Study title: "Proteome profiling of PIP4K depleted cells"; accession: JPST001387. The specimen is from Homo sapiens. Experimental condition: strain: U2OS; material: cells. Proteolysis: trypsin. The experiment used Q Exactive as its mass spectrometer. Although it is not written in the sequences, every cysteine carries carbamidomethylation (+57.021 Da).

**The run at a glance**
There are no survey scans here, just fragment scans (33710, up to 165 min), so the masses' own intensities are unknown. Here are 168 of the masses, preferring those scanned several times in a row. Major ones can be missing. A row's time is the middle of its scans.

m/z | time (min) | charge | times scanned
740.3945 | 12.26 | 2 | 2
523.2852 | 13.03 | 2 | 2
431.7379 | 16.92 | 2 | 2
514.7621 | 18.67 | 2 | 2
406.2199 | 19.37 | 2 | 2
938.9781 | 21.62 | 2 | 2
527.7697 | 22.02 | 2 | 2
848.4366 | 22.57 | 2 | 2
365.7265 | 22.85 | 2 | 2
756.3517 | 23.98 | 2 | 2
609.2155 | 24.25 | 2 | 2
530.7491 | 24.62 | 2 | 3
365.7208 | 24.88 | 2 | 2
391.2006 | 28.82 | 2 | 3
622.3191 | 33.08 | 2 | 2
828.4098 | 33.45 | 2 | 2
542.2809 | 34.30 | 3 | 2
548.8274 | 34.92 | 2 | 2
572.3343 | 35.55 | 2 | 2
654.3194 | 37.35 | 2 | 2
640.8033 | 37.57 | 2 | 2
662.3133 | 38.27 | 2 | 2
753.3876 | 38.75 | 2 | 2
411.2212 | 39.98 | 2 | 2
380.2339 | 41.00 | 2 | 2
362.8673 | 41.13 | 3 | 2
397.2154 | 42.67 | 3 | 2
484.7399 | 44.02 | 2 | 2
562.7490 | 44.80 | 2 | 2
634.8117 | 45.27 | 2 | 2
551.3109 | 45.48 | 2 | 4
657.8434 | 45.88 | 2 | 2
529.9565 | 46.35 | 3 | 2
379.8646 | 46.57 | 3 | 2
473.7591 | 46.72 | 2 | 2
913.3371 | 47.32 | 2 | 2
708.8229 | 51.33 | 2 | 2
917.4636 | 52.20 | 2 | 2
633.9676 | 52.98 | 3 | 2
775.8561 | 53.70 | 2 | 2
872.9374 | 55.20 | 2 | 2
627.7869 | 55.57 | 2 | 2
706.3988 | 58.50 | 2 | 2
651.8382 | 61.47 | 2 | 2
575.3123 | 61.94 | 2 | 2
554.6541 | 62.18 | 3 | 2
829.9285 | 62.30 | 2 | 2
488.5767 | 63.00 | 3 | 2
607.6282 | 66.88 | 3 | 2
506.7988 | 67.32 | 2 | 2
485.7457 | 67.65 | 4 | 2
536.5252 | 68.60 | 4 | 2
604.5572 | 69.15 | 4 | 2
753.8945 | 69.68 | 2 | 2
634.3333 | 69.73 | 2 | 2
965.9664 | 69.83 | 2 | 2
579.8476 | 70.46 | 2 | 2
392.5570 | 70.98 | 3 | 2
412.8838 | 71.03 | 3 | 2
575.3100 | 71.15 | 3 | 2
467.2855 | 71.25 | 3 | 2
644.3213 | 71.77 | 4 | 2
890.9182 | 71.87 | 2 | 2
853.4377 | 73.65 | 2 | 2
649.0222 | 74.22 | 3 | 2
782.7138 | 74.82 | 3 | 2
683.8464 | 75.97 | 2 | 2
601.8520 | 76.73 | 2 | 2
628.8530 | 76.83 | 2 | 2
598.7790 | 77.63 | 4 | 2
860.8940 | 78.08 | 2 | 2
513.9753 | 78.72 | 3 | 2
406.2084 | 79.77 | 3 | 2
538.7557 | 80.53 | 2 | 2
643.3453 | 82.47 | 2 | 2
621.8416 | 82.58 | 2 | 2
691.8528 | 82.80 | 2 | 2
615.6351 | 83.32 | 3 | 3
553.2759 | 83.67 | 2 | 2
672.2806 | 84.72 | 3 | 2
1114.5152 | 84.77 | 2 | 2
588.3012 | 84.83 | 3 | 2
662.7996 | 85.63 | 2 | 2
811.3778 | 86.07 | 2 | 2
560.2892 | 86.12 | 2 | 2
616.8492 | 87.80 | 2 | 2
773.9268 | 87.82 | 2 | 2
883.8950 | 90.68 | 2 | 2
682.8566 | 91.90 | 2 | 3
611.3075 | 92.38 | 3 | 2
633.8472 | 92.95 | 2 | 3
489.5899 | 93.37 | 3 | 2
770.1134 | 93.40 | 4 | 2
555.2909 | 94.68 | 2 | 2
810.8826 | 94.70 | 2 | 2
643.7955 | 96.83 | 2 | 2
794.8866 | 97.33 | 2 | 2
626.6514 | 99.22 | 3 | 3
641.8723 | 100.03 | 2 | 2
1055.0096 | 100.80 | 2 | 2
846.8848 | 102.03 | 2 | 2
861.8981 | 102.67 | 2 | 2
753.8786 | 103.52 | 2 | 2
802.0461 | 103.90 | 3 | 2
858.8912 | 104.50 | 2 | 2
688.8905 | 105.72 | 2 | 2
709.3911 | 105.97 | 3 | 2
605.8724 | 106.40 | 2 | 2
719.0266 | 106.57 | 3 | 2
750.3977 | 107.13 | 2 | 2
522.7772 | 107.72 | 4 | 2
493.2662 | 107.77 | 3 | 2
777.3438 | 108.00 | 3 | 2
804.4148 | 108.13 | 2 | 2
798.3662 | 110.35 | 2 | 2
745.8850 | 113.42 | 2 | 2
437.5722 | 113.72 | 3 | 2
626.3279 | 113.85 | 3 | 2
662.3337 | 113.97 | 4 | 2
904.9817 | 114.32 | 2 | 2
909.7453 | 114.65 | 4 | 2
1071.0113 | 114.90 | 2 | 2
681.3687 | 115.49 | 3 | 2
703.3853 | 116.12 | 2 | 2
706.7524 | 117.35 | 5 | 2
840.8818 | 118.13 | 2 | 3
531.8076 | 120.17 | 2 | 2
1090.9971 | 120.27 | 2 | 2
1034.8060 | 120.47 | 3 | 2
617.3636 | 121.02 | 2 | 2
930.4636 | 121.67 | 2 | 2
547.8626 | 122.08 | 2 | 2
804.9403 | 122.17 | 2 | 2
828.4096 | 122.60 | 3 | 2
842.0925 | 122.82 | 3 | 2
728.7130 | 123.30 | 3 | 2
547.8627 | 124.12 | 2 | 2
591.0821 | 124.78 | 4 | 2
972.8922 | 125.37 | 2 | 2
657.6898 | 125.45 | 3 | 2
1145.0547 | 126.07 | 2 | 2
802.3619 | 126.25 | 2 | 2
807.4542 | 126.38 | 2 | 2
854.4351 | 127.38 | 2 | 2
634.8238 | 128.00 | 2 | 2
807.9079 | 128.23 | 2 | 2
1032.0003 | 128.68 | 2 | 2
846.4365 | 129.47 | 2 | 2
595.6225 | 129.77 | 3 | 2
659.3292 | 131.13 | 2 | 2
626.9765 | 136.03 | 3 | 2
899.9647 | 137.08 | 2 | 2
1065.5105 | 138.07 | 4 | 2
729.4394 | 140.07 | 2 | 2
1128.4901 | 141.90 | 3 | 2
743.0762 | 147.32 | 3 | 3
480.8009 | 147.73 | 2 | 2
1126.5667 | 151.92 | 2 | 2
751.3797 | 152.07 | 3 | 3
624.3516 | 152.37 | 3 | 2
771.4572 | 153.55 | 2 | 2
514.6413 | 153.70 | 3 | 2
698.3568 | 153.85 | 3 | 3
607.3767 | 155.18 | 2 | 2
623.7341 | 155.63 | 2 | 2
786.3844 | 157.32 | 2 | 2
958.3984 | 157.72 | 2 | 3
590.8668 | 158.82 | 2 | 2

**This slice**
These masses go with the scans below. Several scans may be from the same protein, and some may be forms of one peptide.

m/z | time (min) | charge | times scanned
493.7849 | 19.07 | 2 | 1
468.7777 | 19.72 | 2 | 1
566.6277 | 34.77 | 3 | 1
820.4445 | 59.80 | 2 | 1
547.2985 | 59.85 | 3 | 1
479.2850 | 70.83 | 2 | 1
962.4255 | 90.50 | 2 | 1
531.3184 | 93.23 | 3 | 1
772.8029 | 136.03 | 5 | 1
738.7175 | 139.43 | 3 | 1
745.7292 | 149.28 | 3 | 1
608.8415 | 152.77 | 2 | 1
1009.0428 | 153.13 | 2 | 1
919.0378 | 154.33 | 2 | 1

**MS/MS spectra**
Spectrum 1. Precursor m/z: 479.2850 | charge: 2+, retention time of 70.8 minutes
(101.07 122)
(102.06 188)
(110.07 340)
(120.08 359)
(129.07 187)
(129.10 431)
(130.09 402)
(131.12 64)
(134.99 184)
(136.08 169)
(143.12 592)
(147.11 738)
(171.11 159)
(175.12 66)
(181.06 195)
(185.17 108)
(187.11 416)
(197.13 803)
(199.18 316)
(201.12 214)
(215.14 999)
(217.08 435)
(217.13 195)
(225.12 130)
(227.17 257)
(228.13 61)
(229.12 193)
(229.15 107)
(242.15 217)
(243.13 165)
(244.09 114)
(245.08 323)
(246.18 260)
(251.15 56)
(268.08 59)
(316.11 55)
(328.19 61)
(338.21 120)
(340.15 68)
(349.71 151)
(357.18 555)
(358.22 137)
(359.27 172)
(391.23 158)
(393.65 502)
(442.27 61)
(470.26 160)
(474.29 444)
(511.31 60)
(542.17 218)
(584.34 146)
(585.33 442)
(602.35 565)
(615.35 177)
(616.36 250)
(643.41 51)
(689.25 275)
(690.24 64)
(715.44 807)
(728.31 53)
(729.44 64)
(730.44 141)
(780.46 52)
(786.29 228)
Putative peptide: EILQDLVK
Assignment confidence: 99%
Matched peaks:
147.11,y1
246.18,y2
359.27,y3
474.29,y4
602.35,y5
715.44,y6
358.22,y6 2+
243.13,b2
129.10,y1-H2O
130.09,y1-NH3
229.15,y2-NH3
584.34,y5-H2O
585.33,y5-NH3
349.71,y6-NH3 2+
225.12,b2-H2O
338.21,b3-H2O
102.06,a1
215.14,a2
328.19,DLV internal
357.18,LQD internal
470.26,ILQD internal
101.07,immonium Q

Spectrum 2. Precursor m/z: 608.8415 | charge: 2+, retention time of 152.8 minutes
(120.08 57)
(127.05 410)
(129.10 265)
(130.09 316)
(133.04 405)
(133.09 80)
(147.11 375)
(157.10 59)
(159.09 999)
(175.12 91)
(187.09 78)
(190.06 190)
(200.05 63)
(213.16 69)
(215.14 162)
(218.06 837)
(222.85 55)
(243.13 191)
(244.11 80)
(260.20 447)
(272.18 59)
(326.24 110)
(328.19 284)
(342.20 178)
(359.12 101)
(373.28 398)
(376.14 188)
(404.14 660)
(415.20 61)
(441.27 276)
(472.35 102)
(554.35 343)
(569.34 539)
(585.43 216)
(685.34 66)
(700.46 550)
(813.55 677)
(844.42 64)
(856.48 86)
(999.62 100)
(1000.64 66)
Putative peptide: CGWLDLVLLK
Assignment confidence: 99%
Matched peaks:
147.11,y1
260.20,y2
373.28,y3
472.35,y4
585.43,y5
700.46,y6
813.55,y7
999.62,y8
218.06,b2
404.14,b3
129.10,y1-H2O
130.09,y1-NH3
200.05,b2-H2O
133.04,a1
190.06,a2
376.14,a3
213.16,LV internal
244.11,GW internal
326.24,LVL internal
328.19,DLV internal
342.20,LDL internal
415.20,WLD internal
441.27,LDLV internal
159.09,immonium W

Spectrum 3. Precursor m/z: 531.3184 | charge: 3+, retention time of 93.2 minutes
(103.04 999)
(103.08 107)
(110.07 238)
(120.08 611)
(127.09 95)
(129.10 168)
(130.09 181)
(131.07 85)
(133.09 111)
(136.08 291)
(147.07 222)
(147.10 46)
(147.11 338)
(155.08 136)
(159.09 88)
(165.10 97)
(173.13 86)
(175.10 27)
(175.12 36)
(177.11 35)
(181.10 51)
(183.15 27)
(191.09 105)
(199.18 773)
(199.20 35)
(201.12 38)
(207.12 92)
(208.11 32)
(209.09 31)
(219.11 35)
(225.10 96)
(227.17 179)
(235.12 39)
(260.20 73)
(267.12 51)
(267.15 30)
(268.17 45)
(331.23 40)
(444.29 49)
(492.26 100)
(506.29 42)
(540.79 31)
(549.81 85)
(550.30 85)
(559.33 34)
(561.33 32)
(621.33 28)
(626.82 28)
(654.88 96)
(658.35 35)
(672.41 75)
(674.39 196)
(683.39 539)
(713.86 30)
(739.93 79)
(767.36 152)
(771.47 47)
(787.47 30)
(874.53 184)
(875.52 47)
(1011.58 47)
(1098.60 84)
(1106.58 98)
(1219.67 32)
Putative peptide: LIGPLSHSILTEAIK
Assignment confidence: 99%
Matched peaks:
147.11,y1
260.20,y2
331.23,y3
561.33,y5
874.53,y8
1011.58,y9
506.29,y9 2+
1098.60,y10
549.81,y10 2+
654.88,y12 2+
683.39,y13 2+
739.93,y14 2+
227.17,b2
129.10,y1-H2O
130.09,y1-NH3
674.39,y13-H2O 2+
199.18,a2
268.17,IGP internal
110.07,immonium H

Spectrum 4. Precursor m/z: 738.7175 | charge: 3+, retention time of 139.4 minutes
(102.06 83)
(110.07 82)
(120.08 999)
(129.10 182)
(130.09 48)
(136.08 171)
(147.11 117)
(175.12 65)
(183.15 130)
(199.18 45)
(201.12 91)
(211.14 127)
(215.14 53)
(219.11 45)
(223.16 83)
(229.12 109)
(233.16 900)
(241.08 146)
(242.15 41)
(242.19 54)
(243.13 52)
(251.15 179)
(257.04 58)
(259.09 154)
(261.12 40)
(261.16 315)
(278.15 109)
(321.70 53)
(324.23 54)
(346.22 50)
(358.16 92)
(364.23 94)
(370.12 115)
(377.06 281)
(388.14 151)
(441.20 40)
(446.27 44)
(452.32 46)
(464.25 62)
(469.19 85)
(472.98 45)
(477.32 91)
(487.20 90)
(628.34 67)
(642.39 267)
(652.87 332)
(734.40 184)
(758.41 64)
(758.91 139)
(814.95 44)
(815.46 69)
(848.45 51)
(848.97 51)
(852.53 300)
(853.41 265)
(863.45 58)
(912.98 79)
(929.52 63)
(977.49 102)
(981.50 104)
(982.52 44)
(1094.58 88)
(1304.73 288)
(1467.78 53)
Putative peptide: FLEEEVYPLLKPYESVMK
Assignment confidence: 99%
Matched peaks:
147.11,y1
278.15,y2
464.25,y4
853.41,y7
981.50,y8
1094.58,y9
1304.73,y11
652.87,y11 2+
1467.78,y12
734.40,y12 2+
848.45,y14 2+
912.98,y15 2+
977.49,y16 2+
261.16,b2
129.10,y1-H2O
130.09,y1-NH3
261.12,y2-NH3
233.16,a2
183.15,PL-CO internal
201.12,EV-CO internal
211.14,PL internal
215.14,LE-CO internal
229.12,EV internal
241.08,EE-H2O internal
242.19,LK internal
243.13,LE internal
259.09,EE internal
324.23,PLL internal
358.16,EEV internal
370.12,EEE-H2O internal
388.14,EEE internal
452.32,PLLK internal
487.20,EEEV internal
102.06,immonium E
120.08,immonium F
136.08,immonium Y
Apparently also in the isolation window: HLILPEKYPPPTELLDLQPLPVSALR/4 at m/z 738.18, with y1 175.12, b2 251.15, b3 364.23, y4 446.27, b4 477.32, y6 642.39, y8 852.53

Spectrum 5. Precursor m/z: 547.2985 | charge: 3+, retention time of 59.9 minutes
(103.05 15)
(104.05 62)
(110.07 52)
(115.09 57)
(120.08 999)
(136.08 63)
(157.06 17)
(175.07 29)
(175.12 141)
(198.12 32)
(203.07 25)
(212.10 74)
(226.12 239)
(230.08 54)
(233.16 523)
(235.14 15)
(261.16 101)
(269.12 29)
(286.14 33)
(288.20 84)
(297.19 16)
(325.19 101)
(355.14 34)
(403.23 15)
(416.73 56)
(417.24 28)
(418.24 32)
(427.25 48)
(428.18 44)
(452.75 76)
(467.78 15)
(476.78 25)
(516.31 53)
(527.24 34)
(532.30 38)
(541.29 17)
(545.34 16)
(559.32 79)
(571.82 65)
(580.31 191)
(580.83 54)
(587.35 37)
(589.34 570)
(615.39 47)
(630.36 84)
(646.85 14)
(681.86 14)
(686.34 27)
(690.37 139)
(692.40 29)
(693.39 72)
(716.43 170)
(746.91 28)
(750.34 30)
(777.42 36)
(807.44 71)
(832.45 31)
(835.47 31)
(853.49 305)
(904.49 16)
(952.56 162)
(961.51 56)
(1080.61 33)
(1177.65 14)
Putative peptide: FLSDPQVHTVLVER
Assignment confidence: 99%
Matched peaks:
175.12,y1
403.23,y3
516.31,y4
615.39,y5
716.43,y6
853.49,y7
427.25,y7 2+
952.56,y8
476.78,y8 2+
1080.61,y9
589.34,y10 2+
646.85,y11 2+
690.37,y12 2+
746.91,y13 2+
261.16,b2
835.47,y7-H2O
418.24,y7-H2O 2+
467.78,y8-H2O 2+
532.30,y9-NH3 2+
233.16,a2
175.07,SD-CO internal
198.12,PQ-CO internal
203.07,SD internal
226.12,PQ internal
325.19,PQV internal
428.18,SDPQ internal
110.07,immonium H
120.08,immonium F

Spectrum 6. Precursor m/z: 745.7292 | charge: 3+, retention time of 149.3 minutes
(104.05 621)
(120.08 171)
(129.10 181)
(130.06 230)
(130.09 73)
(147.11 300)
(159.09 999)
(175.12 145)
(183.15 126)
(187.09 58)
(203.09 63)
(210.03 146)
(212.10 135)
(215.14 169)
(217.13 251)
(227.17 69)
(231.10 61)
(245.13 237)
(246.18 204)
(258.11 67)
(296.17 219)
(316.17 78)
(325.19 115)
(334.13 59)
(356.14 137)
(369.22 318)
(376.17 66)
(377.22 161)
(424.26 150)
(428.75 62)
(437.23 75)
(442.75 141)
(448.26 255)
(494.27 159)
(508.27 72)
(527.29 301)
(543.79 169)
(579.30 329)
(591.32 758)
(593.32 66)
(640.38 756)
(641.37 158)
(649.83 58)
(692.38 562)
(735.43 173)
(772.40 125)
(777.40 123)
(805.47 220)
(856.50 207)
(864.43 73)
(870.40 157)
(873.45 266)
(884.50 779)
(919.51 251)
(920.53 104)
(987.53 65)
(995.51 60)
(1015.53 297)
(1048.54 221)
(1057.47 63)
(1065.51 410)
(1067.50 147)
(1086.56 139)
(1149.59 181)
Putative peptide: IRQELPFMATENIIMAMVK
Assignment confidence: 99%
Matched peaks:
147.11,y1
246.18,y2
377.22,y3
448.26,y4
579.30,y5
692.38,y6
805.47,y7
919.51,y8
1048.54,y9
1149.59,y10
527.29,b4
640.38,b5
369.22,b6 2+
884.50,b7
442.75,b7 2+
1015.53,b8
508.27,b8 2+
1086.56,b9
543.79,b9 2+
772.40,b13 2+
995.51,b17 2+
129.10,y1-H2O
130.09,y1-NH3
649.83,b11-H2O 2+
856.50,a7
203.09,MA internal
217.13,PF-CO internal
227.17,II internal
231.10,TE internal
245.13,PF internal
258.11,QE internal
316.17,IMA internal
334.13,MAM internal
376.17,PFM internal
104.05,immonium M
120.08,immonium F

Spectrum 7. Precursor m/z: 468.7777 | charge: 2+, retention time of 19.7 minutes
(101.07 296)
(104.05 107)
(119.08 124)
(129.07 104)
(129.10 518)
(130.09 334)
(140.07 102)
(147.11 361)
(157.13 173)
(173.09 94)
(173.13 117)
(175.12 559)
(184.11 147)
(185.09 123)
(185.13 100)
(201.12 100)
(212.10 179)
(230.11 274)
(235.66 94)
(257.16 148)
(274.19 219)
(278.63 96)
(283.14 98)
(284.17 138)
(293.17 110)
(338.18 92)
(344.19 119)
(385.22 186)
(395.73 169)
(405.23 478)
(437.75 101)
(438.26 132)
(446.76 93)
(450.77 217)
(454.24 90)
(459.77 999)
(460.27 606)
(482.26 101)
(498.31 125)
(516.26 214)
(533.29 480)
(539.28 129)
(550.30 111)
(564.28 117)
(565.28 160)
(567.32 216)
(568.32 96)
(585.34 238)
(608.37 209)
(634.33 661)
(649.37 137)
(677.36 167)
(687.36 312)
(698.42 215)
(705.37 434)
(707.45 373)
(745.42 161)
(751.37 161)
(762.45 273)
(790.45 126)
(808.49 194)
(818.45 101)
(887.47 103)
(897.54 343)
Putative peptide: QTKATFLK
Assignment confidence: 95%
Matched peaks:
147.11,y1
707.45,y6
808.49,y7
230.11,b2
677.36,b6
790.45,b7
395.73,b7 2+
129.10,y1-H2O
130.09,y1-NH3
212.10,b2-H2O
101.07,a1
649.37,a6
762.45,a7
459.77,p-H2O 2+
460.27,p-NH3 2+

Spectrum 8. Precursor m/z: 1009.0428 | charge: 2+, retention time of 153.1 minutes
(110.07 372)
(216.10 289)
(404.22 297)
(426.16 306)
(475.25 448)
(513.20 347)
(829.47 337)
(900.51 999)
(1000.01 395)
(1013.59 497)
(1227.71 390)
Putative peptide: QSSSASLETLLALLQAEGAK
Assignment confidence: 90%
Matched peaks:
404.22,y4
475.25,y5
829.47,y8
900.51,y9
1013.59,y10
1227.71,y12
216.10,b2
1000.01,p-H2O 2+

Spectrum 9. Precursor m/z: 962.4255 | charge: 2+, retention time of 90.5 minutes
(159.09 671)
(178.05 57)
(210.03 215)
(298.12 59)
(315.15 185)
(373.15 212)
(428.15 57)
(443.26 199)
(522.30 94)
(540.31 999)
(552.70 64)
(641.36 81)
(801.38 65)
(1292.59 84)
Putative peptide: DAWQMTEEEYTPPAGAK
Assignment confidence: 90%
Matched peaks:
443.26,y5
540.31,y6
641.36,y7
1292.59,y12
373.15,b3
315.15,WQ internal
159.09,immonium W

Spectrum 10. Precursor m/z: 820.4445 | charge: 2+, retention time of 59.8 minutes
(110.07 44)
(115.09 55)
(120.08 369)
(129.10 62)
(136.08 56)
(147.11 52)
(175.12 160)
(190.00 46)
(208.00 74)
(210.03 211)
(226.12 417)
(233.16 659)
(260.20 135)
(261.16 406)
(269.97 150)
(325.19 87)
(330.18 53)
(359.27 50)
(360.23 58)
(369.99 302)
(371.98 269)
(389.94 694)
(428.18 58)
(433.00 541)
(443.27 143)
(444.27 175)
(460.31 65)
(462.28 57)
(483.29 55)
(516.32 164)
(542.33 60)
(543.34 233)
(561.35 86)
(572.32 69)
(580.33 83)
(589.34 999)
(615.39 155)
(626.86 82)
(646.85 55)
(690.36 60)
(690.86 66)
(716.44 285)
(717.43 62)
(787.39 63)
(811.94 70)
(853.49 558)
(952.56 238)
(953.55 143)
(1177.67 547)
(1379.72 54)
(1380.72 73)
The same neutral mass as scan 5, at another charge and at about the same time. The peaks in common include that scan's y4, y5, y6, y7, y8, y10 2+, y11 2+ and y12 2+.
Putative peptide: FLSDPQVHTVLVER
Assignment confidence: 99%
Matched peaks:
175.12,y1
516.32,y4
615.39,y5
716.44,y6
853.49,y7
952.56,y8
1177.67,y10
589.34,y10 2+
646.85,y11 2+
1379.72,y12
690.36,y12 2+
261.16,b2
787.39,b7
580.33,y10-H2O 2+
330.18,b3-H2O
233.16,a2
811.94,p-NH3 2+
226.12,PQ internal
325.19,PQV internal
428.18,SDPQ internal
110.07,immonium H
120.08,immonium F
690.86,y12 2+ iso1
1380.72,y12 iso1

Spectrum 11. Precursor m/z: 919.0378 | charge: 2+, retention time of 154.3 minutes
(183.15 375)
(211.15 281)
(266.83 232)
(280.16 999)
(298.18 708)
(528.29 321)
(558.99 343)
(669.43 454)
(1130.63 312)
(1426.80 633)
Putative peptide: LSPLPSLMVVMPLAQIK
Assignment confidence: 60%
Matched peaks:
669.43,y6
1426.80,y13
298.18,b3
280.16,b3-H2O
183.15,PL-CO internal
211.15,PL internal
528.29,PSLMV internal

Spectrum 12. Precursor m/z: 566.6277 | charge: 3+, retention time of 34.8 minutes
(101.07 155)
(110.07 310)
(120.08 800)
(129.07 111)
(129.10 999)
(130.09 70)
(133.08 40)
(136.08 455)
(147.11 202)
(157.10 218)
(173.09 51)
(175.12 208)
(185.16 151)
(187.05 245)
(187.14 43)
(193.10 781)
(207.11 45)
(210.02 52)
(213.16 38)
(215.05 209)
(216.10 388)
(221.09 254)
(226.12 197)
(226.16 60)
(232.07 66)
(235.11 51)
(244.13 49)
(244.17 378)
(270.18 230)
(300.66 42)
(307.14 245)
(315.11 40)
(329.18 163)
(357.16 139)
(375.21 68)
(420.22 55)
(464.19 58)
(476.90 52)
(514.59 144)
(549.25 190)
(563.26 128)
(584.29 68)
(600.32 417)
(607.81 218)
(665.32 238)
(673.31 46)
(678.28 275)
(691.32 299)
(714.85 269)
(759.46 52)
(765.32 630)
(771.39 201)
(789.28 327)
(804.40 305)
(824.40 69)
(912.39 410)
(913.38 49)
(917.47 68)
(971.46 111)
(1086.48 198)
Putative peptide: GVIVDKDFSHPQMPK
Assignment confidence: 99%
Matched peaks:
147.11,y1
244.17,y2
375.21,y3
600.32,y5
300.66,y5 2+
824.40,y7
607.81,y10 2+
665.32,y11 2+
714.85,y12 2+
476.90,y12 3+
771.39,y13 2+
514.59,y13 3+
157.10,b2
270.18,b3
130.09,y1-NH3
226.16,y2-H2O
129.10,a2
357.16,PQM internal
101.07,immonium Q
110.07,immonium H
120.08,immonium F

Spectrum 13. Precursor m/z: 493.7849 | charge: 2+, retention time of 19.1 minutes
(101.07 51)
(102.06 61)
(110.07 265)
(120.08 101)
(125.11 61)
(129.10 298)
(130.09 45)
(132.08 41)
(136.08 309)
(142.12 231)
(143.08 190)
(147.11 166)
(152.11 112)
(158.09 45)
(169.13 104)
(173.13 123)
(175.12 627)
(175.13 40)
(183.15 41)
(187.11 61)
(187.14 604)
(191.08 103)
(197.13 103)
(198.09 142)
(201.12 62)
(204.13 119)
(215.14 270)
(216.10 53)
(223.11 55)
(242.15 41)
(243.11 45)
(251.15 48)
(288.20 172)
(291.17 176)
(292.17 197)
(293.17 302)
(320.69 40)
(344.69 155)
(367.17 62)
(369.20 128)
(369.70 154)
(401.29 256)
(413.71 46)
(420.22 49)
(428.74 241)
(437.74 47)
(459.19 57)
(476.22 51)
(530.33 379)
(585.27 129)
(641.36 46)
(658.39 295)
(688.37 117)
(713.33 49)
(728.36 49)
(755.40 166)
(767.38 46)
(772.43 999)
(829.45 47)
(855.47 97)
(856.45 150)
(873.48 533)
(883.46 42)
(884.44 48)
Putative peptide: LTNQELLR
Assignment confidence: 99%
Matched peaks:
175.12,y1
288.20,y2
401.29,y3
530.33,y4
658.39,y5
772.43,y6
873.48,y7
215.14,b2
158.09,y1-NH3
641.36,y5-NH3
320.69,y5-H2O 2+
755.40,y6-NH3
855.47,y7-H2O
856.45,y7-NH3
197.13,b2-H2O
187.14,a2
198.09,TN-H2O internal
216.10,TN internal
243.11,NQ internal
101.07,immonium Q
102.06,immonium E

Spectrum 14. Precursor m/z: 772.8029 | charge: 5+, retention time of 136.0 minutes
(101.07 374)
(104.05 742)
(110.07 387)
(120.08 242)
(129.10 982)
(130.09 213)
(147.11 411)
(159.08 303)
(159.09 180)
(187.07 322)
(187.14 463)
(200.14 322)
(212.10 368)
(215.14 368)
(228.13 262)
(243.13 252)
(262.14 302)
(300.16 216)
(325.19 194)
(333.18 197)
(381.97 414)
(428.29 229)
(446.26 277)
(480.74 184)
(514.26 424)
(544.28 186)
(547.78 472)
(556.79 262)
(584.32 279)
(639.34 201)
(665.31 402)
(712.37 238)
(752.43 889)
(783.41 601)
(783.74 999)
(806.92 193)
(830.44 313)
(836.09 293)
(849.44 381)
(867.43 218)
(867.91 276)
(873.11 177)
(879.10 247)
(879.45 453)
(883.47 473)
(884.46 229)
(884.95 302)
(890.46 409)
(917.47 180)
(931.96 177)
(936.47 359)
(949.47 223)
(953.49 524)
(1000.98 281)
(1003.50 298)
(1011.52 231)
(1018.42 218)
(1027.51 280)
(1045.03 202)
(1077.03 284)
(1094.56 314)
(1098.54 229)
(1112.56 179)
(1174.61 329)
Putative peptide: DAIKPNLMQTLEGTPVFVHAGPFANIAHGNSSVLADK
Assignment confidence: 99%
Matched peaks:
147.11,y1
262.14,y2
333.18,y3
446.26,y4
890.46,y9
1027.51,y10
514.26,y10 2+
1098.54,y11
849.44,y17 2+
884.95,y18 2+
953.49,y19 2+
1174.61,y23 2+
783.41,y23 3+
836.09,y25 3+
879.10,y26 3+
187.07,b2
300.16,b3
639.34,b6
752.43,b7
883.47,b8
1011.52,b9
1112.56,b10
556.79,b10 2+
129.10,y1-H2O
130.09,y1-NH3
1094.56,b10-H2O
547.78,b10-H2O 2+
159.08,a2
187.14,TL-CO internal
200.14,NL-CO internal
212.10,PN internal
215.14,TL internal
228.13,NL internal
243.13,LE internal
325.19,PNL internal
101.07,immonium Q
104.05,immonium M
110.07,immonium H
120.08,immonium F
783.74,y23 3+ iso1
879.45,y26 3+ iso1

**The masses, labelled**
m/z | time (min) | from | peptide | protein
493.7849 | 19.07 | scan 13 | LTNQELLR | TMEM214
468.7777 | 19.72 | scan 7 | QTKATFLK | PSMC3
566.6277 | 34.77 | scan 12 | GVIVDKDFSHPQMPK | CCT5
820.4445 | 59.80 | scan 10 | FLSDPQVHTVLVER | DYNC1H1
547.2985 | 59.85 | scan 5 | FLSDPQVHTVLVER | DYNC1H1
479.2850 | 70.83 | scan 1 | EILQDLVK | ECPAS
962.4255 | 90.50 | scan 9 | DAWQMTEEEYTPPAGAK | ECPAS
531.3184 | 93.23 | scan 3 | LIGPLSHSILTEAIK | POP1
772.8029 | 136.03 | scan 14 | DAIKPNLMQTLEGTPVFVHAGPFANIAHGNSSVLADK | MTHFD1L
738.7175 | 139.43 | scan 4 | FLEEEVYPLLKPYESVMK | ADSL
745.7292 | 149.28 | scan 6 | IRQELPFMATENIIMAMVK | ADSL
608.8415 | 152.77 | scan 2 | CGWLDLVLLK | ADSS2
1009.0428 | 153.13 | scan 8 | QSSSASLETLLALLQAEGAK | VPS37B
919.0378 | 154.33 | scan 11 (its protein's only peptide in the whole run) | LSPLPSLMVVMPLAQIK (uncertain) | BCAS3, if the peptide is right (rests on one peptide)

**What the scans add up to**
- Scans 1 and 9: 2 peptides of Proteasome adapter and scaffold protein ECM29 (ECPAS, Q5VYK3). These scans cover residues 918-934 and 1162-1169 of its 1845 residues.
- Scans 4 and 6: 2 peptides of Adenylosuccinate lyase (ADSL, P30566). These scans cover residues 373-391 and 460-477 of its 484 residues.